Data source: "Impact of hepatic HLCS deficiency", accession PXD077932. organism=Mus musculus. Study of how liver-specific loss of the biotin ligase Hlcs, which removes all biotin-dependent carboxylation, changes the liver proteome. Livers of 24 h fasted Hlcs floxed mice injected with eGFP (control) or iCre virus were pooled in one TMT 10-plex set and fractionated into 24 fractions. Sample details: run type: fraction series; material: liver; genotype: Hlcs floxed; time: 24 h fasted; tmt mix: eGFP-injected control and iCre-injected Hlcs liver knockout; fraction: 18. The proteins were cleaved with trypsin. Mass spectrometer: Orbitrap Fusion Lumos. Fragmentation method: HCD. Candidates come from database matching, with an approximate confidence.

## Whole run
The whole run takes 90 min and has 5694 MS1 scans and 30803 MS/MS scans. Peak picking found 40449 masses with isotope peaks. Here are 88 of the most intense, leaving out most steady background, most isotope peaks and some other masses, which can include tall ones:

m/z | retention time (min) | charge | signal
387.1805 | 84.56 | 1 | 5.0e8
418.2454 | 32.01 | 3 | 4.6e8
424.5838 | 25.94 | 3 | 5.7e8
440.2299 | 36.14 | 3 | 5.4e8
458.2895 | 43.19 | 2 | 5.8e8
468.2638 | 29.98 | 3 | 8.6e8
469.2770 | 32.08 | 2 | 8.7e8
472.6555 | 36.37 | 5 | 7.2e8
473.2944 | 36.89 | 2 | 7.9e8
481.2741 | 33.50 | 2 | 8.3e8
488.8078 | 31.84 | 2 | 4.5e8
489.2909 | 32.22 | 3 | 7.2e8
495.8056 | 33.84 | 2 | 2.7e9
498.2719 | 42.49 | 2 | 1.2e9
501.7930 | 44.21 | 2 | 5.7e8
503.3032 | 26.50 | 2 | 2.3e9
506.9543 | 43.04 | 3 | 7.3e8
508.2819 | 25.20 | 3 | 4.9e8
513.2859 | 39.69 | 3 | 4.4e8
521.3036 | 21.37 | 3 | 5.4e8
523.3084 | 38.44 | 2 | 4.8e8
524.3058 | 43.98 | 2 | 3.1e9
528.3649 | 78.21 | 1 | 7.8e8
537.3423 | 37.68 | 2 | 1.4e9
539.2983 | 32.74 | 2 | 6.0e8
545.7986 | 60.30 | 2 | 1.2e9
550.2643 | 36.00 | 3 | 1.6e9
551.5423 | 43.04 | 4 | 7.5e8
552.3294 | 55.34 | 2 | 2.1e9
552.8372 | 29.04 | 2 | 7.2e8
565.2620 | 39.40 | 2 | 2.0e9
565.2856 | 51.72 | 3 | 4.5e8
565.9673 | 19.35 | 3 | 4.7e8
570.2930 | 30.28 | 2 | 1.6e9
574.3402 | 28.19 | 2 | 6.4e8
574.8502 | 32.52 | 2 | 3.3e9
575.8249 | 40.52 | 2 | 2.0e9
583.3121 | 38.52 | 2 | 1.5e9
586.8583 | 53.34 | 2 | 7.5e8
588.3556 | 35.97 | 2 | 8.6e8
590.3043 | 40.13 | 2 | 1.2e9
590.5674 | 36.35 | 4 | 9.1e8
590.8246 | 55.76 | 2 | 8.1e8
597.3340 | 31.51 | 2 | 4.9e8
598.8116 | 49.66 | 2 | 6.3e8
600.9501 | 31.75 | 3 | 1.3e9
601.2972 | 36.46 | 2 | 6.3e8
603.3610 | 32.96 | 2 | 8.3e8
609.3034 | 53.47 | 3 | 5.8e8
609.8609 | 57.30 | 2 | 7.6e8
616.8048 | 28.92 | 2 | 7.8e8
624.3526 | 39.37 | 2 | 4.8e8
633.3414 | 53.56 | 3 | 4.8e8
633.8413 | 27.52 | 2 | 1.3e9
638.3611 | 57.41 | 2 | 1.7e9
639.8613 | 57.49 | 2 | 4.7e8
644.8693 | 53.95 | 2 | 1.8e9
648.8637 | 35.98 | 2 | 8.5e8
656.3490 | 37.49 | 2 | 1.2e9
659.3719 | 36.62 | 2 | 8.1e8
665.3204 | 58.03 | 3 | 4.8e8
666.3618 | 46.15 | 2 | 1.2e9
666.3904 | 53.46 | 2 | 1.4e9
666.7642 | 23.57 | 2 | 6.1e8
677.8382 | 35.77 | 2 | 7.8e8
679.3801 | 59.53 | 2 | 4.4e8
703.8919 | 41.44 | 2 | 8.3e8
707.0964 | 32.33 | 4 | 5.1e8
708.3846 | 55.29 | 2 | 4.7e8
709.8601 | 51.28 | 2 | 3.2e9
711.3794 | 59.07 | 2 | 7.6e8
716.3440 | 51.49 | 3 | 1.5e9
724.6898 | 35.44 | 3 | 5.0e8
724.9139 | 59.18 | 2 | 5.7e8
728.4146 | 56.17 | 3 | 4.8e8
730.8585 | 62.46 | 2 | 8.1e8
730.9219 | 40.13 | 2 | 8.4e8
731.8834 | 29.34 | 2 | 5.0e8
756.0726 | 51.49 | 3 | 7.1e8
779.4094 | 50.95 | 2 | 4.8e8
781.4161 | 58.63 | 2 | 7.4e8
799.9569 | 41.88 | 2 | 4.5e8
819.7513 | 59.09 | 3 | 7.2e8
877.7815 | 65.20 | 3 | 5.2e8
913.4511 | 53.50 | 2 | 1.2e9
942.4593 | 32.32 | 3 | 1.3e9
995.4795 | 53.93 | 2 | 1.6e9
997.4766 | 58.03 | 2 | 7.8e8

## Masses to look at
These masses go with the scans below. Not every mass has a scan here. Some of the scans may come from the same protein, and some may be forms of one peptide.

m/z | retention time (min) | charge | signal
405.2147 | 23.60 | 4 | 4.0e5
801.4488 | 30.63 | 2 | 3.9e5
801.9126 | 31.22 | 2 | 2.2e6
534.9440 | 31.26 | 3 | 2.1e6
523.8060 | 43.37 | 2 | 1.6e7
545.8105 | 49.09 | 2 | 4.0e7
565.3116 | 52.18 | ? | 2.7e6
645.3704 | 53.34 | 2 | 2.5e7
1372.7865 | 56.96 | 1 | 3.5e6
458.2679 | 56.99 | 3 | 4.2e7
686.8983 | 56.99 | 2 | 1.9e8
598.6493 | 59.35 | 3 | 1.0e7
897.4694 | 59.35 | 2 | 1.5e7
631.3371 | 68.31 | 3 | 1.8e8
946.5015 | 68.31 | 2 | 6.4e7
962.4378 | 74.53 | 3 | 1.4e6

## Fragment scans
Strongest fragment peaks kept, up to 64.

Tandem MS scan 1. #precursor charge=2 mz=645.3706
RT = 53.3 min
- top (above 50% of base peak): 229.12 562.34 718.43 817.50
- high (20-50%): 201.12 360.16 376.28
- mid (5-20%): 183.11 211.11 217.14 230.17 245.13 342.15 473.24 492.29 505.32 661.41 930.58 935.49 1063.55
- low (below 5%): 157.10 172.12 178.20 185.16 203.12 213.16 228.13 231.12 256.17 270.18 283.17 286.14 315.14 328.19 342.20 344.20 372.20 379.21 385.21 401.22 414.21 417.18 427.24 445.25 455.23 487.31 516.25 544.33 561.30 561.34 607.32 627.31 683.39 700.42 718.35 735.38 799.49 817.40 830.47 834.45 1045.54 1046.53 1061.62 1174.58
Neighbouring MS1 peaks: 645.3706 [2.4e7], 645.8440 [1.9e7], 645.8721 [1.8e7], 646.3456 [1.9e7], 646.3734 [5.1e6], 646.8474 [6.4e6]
What each peak is: VG internal 157.10, IV-28 internal 185.16, a(2) 201.12, VM-28 internal 203.12, b(2)-18 211.11, IV internal 213.16, MI-28 internal 217.14, b(2) 229.12, whole tag 230.17, VM internal 231.12, MI internal 245.13, VGV internal 256.17, IVG internal 270.18, VGE internal 286.14, b(3)-18 342.15, VMI internal 344.20, b(3) 360.16, y(1) 376.28, MIVG internal 401.22, a(4) 445.25, b(4)-18 455.23, b(4) 473.24, y(2)-18 487.31, y(2) 505.32, y(3)-18 544.33, y(3) 562.34, y(4) 661.41, y(5)-18 700.42, y(5) 718.43, y(6)-18 799.49, y(6) 817.50, y(7) 930.58, y(8) 1061.62
Top hit: EVMIVGVGEK[+229.1629]
Posterior probability: 99%
Source protein: ATP synthase F(1) complex subunit gamma, mitochondrial (Atp5f1c, Q91VR2)

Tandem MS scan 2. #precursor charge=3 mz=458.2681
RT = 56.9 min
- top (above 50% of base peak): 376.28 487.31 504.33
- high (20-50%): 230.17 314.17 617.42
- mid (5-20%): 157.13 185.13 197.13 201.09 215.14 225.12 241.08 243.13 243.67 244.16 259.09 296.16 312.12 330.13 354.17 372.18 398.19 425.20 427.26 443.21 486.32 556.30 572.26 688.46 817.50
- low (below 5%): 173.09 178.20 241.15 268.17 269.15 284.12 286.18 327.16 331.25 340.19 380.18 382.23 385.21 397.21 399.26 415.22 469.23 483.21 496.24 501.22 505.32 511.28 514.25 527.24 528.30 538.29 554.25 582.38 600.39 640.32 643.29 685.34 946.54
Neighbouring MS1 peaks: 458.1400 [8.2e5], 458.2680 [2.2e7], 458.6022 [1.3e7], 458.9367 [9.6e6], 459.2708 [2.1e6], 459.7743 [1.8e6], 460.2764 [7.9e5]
What each peak is: a(2) 157.13, AE-28 internal 173.09, b(2) 185.13, AE internal 201.09, EL-28 internal 215.14, EL-18 internal 225.12, whole tag 230.17, EE-18 internal 241.08, EL internal 243.13, y(2)-17^2 244.16, EE internal 259.09, a(3) 286.18, b(3)-18 296.16, EEA-18 internal 312.12, b(3) 314.17, EEA internal 330.13, ELE-18 internal 354.17, ELE internal 372.18, y(1) 376.28, a(4) 399.26, b(4) 427.26, AELE internal 443.21, y(2)-18 486.32, y(2)-17 487.31, ELEE internal 501.22, y(2) 504.33, a(5) 528.30, b(5)-18 538.29, b(5) 556.30, y(3)-17 600.39, y(3) 617.42, b(6) 685.34, y(4) 688.46, y(5) 817.50, y(6) 946.54
Top hit: LAELEEALQK[+229.1629]
Posterior probability: 99%
Source protein: Keratin, type II cytoskeletal 5 (KRT5, P13647, Homo sapiens) (or a close relative), a common contaminant

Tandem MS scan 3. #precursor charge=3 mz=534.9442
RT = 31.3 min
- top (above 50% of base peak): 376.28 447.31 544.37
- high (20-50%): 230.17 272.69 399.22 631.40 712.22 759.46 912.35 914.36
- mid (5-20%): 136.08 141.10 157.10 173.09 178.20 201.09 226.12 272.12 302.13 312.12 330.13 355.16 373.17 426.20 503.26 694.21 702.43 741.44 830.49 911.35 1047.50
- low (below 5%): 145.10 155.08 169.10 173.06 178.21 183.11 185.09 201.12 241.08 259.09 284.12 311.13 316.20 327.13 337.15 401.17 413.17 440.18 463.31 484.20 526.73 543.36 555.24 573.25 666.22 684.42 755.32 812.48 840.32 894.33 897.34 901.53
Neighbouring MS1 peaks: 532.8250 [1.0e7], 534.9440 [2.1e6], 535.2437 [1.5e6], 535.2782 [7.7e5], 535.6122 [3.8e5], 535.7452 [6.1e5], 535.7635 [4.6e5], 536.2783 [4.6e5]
What each peak is: PA-28 internal 141.10, TA-28 internal 145.10, TA-18 internal 155.08, SP-28 internal 157.10, PA internal 169.10, b(2) 173.06, TA internal 173.09, VT-18 internal 183.11, SP internal 185.09, AE internal 201.09, VT internal 201.12, whole tag 230.17, EE-18 internal 241.08, EE internal 259.09, b(3) 272.12, y(3)^2 272.69, TAE-18 internal 284.12, TAE internal 302.13, AEE-18 internal 312.12, y(4)^2 316.20, AEE internal 330.13, b(4)-18 355.16, b(4) 373.17, y(1) 376.28, AEEA internal 401.17, b(5)-18 426.20, y(2) 447.31, y(3) 544.37, b(6)-18 555.24, b(6) 573.25, y(4) 631.40, y(5)-18 684.42, y(5) 702.43, y(6)-18 741.44, b(8)-18 755.32, y(6) 759.46, y(7)-18 812.48, y(7) 830.49, y(8) 901.53
Top hit: GDVTAEEAAGASPAK[+229.1629]
Posterior probability: 99%
Source protein: MARCKS-related protein (Marcksl1, P28667)

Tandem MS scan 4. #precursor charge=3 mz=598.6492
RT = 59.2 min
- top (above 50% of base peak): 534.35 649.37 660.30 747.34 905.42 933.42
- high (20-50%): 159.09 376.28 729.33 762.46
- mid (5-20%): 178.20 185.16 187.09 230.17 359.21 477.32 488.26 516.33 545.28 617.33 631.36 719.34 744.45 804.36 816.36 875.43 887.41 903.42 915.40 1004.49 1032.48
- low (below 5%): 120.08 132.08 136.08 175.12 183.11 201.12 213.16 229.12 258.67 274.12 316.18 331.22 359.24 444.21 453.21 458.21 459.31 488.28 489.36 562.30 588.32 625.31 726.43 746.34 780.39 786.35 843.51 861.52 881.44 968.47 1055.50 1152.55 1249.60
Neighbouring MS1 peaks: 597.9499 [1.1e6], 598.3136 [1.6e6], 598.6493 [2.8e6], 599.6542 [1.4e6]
What each peak is: imm. W 159.09, VL-28 internal 185.16, LN[+0.9840]-28 internal 201.12, VL internal 213.16, LN[+0.9840] internal 229.12, whole tag 230.17, y(3)-18^2 258.67, SW internal 274.12, y(4)-18^2 316.18, a(1) 331.22, b(1) 359.21, y(1) 376.28, y(2)-18 459.31, y(2) 477.32, b(2) 488.26, y(3)-18 516.33, y(3) 534.35, b(3) 545.28, y(4)-18 631.36, y(4) 649.37, b(4) 660.30, a(5) 719.34, b(5)-18 729.33, y(5)-18 744.45, b(5) 747.34, y(5) 762.46, y(6)-18 843.51, y(6) 861.52, a(6) 905.42, b(6)-18 915.40, b(6) 933.42, a(7) 1004.49, b(7) 1032.48
Top hit: [+229.1629]-EEGDSWVLN[+0.9840]GTK[+229.1629]
Posterior probability: 99%
Source protein: Short-chain specific acyl-CoA dehydrogenase, mitochondrial (Acads, Q07417)

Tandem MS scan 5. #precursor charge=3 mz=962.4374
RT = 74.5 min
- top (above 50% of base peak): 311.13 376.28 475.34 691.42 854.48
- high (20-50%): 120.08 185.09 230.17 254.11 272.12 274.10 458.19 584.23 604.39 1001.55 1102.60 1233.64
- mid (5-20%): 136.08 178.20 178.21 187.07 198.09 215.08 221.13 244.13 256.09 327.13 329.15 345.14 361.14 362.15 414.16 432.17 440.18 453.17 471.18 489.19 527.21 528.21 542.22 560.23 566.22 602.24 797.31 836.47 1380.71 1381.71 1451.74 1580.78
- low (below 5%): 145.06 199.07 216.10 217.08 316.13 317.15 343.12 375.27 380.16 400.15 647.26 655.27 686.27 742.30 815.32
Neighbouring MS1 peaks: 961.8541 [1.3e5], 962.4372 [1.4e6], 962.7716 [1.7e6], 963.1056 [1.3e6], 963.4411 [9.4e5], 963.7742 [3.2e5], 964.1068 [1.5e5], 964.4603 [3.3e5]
What each peak is: imm. F 120.08, imm. Y 136.08, SG internal 145.06, b(2) 185.09, GE internal 187.07, ASG-18 internal 198.09, ES-18 internal 199.07, ASG internal 216.10, ES internal 217.08, whole tag 230.17, a(3) 244.13, b(3)-18 254.11, SGE-18 internal 256.09, b(3) 272.12, SGE internal 274.10, b(4)-18 311.13, b(4) 329.15, ASGE internal 345.14, SGES internal 361.14, FMT-18 internal 362.15, y(1) 376.28, FMT internal 380.16, b(5)-18 440.18, b(5) 458.19, y(2) 475.34, b(6)-18 527.21, b(7)-18 584.23, b(7) 602.24, y(3) 604.39, b(8)-18 655.27, y(4) 691.42, b(9)-18 742.30, y(5)-18 836.47, y(5) 854.48, y(6) 1001.55, y(7) 1102.60, y(8) 1233.64, y(9) 1380.71, y(9) 13C 1381.71, y(10) 1451.74, y(11) 1580.78
Top hit: [+42.0106]-AASGESGASGGGGSTEEAFMTFYSEVK[+229.1629]
Posterior probability: 99%
Source protein: DnaJ homolog subfamily C member 8 (Dnajc8, Q6NZB0)

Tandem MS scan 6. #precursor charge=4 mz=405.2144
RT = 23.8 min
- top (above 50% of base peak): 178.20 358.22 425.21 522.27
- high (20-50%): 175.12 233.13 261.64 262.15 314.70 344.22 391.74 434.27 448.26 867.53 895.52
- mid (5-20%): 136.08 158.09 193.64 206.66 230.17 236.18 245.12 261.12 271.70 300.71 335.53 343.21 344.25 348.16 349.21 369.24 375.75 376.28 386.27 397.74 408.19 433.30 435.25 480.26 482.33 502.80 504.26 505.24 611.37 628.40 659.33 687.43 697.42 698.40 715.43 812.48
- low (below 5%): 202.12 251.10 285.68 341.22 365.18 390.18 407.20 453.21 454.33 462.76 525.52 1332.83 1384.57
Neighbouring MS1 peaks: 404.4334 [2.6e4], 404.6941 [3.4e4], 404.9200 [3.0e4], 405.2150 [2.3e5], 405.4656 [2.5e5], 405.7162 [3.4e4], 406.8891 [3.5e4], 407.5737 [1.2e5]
What each peak is: imm. Y 136.08, y(1)-17 158.09, y(1) 175.12, b(1)^2 193.64, whole tag 230.17, PY-28 internal 233.13, y(2)-17 245.12, YS internal 251.10, PY internal 261.12, y(4)^2 261.64, y(2) 262.15, b(3)^2 314.70, PYS internal 348.16, b(4)-18^2 349.21, b(4)^2 358.22, b(1) 386.27, b(5)-18^2 397.74, y(3)-18 407.20, y(3)-17 408.19, y(3) 425.21, b(6)^2 480.26, b(2)-17 482.33, y(4)-18 504.26, y(4)-17 505.24, y(4) 522.27, b(3)-17 611.37, b(3) 628.40, y(5) 659.33, a(4) 687.43, b(4)-18 697.42, b(4)-17 698.40, b(4) 715.43, b(5) 812.48, b(6)-64 895.52
Top hit: [+229.1629]-RIESPM[+15.9949]HPYSR
Posterior probability: 99%
Source protein: ATP-dependent zinc metalloprotease YME1L1 (Yme1l1, O88967)

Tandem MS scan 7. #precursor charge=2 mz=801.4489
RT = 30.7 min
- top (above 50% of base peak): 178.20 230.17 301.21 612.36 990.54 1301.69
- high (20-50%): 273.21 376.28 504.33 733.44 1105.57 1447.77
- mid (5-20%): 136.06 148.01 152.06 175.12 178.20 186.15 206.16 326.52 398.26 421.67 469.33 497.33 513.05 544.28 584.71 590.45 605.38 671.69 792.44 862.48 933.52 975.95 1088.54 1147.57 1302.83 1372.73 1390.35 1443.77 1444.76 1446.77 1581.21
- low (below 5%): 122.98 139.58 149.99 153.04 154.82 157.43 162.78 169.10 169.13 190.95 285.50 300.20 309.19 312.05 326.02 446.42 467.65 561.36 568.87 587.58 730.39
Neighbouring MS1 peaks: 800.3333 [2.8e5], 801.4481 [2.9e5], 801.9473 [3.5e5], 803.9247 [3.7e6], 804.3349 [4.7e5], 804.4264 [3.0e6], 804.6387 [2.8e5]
What each peak is: whole tag 230.17, a(1) 273.21, b(1) 301.21, y(1) 376.28, b(2) 398.26, a(3) 469.33, b(3) 497.33, y(2) 504.33, y(8)-18^2 544.28, y(3) 605.38, b(4) 612.36, y(4) 733.44, parent-18^2 792.44, y(5) 862.48, y(6) 933.52, y(7) 990.54, y(8)-17 1088.54, y(8) 1105.57, y(10) 1301.69
Top hit: [+229.1629]-APVN[+0.9840]GAEQTQK[+229.1629]
Posterior probability: 99%
Source protein: Tight junction protein 1 (Tjp1, P39447)

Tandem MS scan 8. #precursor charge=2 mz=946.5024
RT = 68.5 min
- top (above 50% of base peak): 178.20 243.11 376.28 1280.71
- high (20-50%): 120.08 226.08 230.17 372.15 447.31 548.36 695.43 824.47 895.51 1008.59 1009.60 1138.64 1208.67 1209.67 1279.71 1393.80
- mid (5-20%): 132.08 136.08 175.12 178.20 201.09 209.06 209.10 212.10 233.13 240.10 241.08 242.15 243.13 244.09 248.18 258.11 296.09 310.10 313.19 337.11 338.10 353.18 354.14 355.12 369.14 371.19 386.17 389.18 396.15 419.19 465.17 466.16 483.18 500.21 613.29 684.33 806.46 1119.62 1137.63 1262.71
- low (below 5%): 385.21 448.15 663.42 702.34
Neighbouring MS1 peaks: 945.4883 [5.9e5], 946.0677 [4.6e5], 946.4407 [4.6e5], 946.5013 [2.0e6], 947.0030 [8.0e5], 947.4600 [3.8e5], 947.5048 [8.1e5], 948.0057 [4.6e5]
What each peak is: imm. F 120.08, AE internal 201.09, b(2)-17 226.08, whole tag 230.17, QE-18 internal 240.10, QL internal 242.15, b(2) 243.11, EL internal 243.13, QE internal 258.11, QLA internal 313.19, EQL-18 internal 353.18, b(3)-18 354.14, b(3)-17 355.12, EQL internal 371.19, b(3) 372.15, y(1) 376.28, LAAE internal 385.21, QEQ internal 386.17, y(2) 447.31, b(4)-17 483.18, b(4) 500.21, y(3) 548.36, b(5) 613.29, b(6) 684.33, y(4) 695.43, y(5)-18 806.46, y(5) 824.47, y(6) 895.51, y(7) 1008.59, y(8)-18 1119.62, y(8) 1137.63, y(9) 1208.67, y(10) 1279.71
Top hit: NQEQLAAELAEFTAK[+229.1629]
Posterior probability: 99%
Source protein: Radixin (Rdx, P26043)

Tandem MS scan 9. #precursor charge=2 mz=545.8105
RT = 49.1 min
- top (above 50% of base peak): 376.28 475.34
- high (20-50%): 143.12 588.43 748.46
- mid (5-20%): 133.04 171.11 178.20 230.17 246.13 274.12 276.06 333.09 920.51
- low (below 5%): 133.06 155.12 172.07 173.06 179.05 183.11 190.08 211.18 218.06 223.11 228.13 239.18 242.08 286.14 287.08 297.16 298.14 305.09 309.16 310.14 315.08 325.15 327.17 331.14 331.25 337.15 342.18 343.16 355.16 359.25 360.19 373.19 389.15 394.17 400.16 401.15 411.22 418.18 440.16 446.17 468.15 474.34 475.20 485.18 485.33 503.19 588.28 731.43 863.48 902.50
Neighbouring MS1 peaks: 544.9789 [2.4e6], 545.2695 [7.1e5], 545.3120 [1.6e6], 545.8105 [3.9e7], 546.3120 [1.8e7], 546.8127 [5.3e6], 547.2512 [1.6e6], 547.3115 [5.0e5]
What each peak is: imm. C(cam) 133.04, a(2) 143.12, b(2) 171.11, GD internal 173.06, b(3) 228.13, whole tag 230.17, C[+57.0215]L-28 internal 246.13, C[+57.0215]L internal 274.12, DC[+57.0215] internal 276.06, LGD internal 286.14, b(4)-18 325.15, GDC[+57.0215] internal 333.09, b(4) 343.16, y(1)-17 359.25, C[+57.0215]LV internal 373.19, y(1) 376.28, DC[+57.0215]L internal 389.15, LGDC[+57.0215] internal 446.17, a(5) 475.20, y(2) 475.34, b(5)-18 485.18, b(5) 503.19, y(3) 588.43, y(4)-17 731.43, y(4) 748.46, y(5) 863.48, y(6)-18 902.50, y(6) 920.51
Top hit: GLGDC[+57.0215]LVK[+229.1629]
Posterior probability: 99%
Source protein: ADP/ATP translocase 2 (Slc25a5, P51881)

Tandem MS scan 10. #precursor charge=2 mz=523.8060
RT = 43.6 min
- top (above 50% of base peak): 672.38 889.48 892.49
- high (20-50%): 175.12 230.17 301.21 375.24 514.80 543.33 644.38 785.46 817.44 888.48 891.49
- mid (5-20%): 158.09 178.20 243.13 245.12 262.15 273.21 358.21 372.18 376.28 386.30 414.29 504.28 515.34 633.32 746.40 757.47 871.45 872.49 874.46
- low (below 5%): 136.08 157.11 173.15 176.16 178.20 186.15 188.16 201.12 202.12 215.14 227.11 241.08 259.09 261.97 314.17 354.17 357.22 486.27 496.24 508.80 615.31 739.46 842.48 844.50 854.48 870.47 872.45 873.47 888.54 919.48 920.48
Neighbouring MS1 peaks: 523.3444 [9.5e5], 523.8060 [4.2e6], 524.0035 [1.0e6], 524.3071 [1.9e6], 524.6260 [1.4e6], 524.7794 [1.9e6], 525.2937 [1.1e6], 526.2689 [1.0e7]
What each peak is: y(1)-18 157.11, y(1)-17 158.09, y(1) 175.12, IS internal 201.12, LE-28 internal 215.14, whole tag 230.17, EE-18 internal 241.08, LE internal 243.13, y(2)-17 245.12, EE internal 259.09, y(2) 262.15, a(1) 273.21, b(1) 301.21, LEE-18 internal 354.17, y(3)-18 357.22, y(3)-17 358.21, LEE internal 372.18, y(3) 375.24, a(2) 386.30, b(2) 414.29, y(4)-18 486.27, y(4) 504.28, parent-18^2 514.80, a(3) 515.34, b(3) 543.33, y(5)-18 615.31, y(5) 633.32, a(4) 644.38, b(4) 672.38, y(6) 746.40, a(5) 757.47, b(5) 785.46, a(6) 844.50, b(6)-18 854.48, b(6) 872.49
Top hit: [+229.1629]-ALEEISR
Posterior probability: 95%
Source protein: Short-chain specific acyl-CoA dehydrogenase, mitochondrial (Acads, Q07417) (or a close relative)

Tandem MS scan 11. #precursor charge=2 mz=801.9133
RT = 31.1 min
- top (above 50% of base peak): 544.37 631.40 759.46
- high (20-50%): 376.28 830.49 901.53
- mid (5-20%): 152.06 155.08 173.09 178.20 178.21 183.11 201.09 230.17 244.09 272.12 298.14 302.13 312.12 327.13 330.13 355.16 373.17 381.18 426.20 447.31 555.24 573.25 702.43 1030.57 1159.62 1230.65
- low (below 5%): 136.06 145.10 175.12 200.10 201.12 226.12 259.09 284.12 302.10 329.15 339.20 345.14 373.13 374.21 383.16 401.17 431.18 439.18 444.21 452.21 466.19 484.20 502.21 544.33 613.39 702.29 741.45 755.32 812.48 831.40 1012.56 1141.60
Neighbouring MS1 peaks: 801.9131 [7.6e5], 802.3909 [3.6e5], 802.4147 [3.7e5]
The same neutral mass as scan 3, in a different charge state and at about the same time. The peaks in common include that scan's y(1), y(2), y(3), y(4), y(5), y(6), y(7) and y(8).
What each peak is: TA-28 internal 145.10, TA-18 internal 155.08, TA internal 173.09, VT-18 internal 183.11, AAG internal 200.10, AE internal 201.09, VT internal 201.12, whole tag 230.17, EE internal 259.09, b(3) 272.12, TAE-18 internal 284.12, TAE internal 302.13, AEE-18 internal 312.12, EAAG internal 329.15, AEE internal 330.13, b(4)-18 355.16, b(4) 373.17, y(1) 376.28, AEEA internal 401.17, b(5)-18 426.20, TAEE internal 431.18, b(5) 444.21, y(2) 447.31, y(3) 544.37, b(6)-18 555.24, b(6) 573.25, y(4)-18 613.39, y(4) 631.40, b(7) 702.29, y(5) 702.43, y(6)-18 741.45, b(8)-18 755.32, y(6) 759.46, y(7)-18 812.48, y(7) 830.49, y(8) 901.53, y(9)-18 1012.56, y(9) 1030.57, y(10)-18 1141.60, y(10) 1159.62, y(11) 1230.65
Top hit: GDVTAEEAAGASPAK[+229.1629]
Posterior probability: 99%
Source protein: MARCKS-related protein (Marcksl1, P28667)

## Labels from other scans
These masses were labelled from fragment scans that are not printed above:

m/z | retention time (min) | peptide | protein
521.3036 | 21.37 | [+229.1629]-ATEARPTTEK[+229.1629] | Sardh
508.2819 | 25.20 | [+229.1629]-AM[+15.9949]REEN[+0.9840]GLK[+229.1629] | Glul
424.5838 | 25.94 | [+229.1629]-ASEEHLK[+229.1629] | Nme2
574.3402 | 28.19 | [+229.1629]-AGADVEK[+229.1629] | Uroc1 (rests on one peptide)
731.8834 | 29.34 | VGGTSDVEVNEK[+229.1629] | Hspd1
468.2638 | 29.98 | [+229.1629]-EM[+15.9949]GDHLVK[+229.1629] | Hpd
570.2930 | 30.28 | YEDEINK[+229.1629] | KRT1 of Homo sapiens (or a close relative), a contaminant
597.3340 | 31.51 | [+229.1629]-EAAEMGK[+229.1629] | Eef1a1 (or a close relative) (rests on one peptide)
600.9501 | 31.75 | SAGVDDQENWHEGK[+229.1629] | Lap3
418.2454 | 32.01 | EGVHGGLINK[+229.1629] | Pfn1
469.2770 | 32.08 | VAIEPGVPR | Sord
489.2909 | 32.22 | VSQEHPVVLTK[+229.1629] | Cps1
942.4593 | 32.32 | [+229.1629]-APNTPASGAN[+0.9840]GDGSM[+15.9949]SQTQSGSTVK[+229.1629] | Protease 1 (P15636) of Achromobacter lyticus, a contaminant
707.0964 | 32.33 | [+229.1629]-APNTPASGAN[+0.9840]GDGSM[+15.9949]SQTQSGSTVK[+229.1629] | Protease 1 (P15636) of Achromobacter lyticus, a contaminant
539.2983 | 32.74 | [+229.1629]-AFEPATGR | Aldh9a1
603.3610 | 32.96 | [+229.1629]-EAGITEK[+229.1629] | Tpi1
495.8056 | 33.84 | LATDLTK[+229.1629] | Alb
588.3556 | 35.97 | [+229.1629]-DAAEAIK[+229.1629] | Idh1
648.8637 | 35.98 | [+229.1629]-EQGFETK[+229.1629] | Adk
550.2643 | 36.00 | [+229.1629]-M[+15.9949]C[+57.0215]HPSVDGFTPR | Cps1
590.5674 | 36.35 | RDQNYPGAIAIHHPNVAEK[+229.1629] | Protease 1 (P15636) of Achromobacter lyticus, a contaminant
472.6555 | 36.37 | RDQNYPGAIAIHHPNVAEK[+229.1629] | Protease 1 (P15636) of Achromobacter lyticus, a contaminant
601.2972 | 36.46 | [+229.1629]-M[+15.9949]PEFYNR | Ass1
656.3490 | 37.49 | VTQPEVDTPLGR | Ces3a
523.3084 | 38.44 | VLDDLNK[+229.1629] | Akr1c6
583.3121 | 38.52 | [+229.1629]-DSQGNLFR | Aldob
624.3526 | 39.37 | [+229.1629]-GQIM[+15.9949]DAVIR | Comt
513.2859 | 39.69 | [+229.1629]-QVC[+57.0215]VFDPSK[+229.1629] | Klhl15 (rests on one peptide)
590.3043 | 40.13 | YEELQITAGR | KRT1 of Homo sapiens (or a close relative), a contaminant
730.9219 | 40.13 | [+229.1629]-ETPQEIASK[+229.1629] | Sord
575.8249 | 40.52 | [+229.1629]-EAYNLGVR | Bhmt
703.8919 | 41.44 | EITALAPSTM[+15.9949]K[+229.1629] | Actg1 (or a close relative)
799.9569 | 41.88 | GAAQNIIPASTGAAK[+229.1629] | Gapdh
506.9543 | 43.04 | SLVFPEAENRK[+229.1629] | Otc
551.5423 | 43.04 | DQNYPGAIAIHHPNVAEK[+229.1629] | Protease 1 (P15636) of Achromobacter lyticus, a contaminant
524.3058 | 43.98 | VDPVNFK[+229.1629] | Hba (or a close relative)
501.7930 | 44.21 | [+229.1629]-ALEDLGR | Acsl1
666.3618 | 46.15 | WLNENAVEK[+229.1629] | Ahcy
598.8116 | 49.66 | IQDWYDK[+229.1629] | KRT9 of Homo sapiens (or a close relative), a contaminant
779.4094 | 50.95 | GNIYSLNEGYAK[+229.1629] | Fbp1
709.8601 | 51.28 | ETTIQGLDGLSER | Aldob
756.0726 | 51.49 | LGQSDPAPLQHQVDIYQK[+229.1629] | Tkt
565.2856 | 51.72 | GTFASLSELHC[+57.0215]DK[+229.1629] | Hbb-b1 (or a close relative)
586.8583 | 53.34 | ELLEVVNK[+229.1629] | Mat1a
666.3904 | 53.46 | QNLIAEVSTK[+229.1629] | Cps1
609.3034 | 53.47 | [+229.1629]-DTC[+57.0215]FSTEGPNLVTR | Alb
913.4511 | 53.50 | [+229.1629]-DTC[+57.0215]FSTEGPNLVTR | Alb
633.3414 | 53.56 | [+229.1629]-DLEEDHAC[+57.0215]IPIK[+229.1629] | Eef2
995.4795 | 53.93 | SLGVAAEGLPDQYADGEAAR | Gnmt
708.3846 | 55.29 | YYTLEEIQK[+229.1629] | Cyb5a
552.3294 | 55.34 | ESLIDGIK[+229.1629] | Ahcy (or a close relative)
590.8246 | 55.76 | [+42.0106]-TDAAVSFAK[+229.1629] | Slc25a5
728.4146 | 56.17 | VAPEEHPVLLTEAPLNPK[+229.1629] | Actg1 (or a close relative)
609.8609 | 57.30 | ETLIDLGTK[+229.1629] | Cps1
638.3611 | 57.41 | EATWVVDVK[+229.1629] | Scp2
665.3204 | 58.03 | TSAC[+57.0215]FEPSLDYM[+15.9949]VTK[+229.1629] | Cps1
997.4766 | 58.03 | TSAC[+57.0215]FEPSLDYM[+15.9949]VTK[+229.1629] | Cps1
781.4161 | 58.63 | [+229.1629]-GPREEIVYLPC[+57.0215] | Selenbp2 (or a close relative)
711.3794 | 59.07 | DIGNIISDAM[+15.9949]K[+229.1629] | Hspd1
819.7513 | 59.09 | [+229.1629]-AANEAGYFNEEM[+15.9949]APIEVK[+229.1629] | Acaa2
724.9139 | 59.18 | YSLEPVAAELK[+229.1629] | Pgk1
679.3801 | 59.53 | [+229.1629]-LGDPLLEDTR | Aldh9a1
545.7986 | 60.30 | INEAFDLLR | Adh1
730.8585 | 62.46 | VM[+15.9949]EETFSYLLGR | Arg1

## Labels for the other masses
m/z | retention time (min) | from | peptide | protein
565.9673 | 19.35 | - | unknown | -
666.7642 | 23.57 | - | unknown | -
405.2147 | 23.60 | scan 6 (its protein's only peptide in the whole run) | [+229.1629]-RIESPM[+15.9949]HPYSR | Yme1l1 (rests on one peptide)
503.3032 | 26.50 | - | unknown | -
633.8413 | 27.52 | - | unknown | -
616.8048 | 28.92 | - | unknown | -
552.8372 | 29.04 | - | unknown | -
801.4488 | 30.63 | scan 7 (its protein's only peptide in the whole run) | [+229.1629]-APVN[+0.9840]GAEQTQK[+229.1629] | Tjp1 (rests on one peptide)
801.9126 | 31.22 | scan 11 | GDVTAEEAAGASPAK[+229.1629] | Marcksl1
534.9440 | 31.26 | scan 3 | GDVTAEEAAGASPAK[+229.1629] | Marcksl1
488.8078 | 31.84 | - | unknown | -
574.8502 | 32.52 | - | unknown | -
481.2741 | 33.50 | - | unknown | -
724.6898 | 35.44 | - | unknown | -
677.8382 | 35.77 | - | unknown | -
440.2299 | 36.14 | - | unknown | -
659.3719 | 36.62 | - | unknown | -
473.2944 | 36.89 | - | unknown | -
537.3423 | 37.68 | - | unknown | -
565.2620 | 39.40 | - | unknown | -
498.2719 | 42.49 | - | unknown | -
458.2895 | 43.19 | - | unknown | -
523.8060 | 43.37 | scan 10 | [+229.1629]-ALEEISR | Acads (or a close relative)
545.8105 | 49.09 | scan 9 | GLGDC[+57.0215]LVK[+229.1629] | Slc25a5
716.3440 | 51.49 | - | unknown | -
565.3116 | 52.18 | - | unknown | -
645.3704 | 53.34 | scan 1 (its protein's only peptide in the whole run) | EVMIVGVGEK[+229.1629] | Atp5f1c (rests on one peptide)
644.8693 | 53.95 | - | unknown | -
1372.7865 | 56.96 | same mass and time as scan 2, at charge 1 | LAELEEALQK[+229.1629] | KRT5 of Homo sapiens (or a close relative), a contaminant
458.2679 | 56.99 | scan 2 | LAELEEALQK[+229.1629] | KRT5 of Homo sapiens (or a close relative), a contaminant
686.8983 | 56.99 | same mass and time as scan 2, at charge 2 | LAELEEALQK[+229.1629] | KRT5 of Homo sapiens (or a close relative), a contaminant
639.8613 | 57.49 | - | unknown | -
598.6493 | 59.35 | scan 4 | [+229.1629]-EEGDSWVLN[+0.9840]GTK[+229.1629] | Acads
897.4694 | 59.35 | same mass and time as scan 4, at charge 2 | [+229.1629]-EEGDSWVLN[+0.9840]GTK[+229.1629] | Acads
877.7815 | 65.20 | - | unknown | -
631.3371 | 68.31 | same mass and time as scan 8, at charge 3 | NQEQLAAELAEFTAK[+229.1629] | Rdx
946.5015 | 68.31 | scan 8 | NQEQLAAELAEFTAK[+229.1629] | Rdx
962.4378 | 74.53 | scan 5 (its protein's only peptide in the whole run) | [+42.0106]-AASGESGASGGGGSTEEAFMTFYSEVK[+229.1629] | Dnajc8 (rests on one peptide)
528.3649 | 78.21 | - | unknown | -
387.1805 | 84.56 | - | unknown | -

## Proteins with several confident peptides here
- Scans 4 and 10: 2 peptides of Short-chain specific acyl-CoA dehydrogenase, mitochondrial (Acads, Q07417). These scans cover residues 101-107 and 172-183 of its 412 residues. 1 of the peptides could also come from a close relative.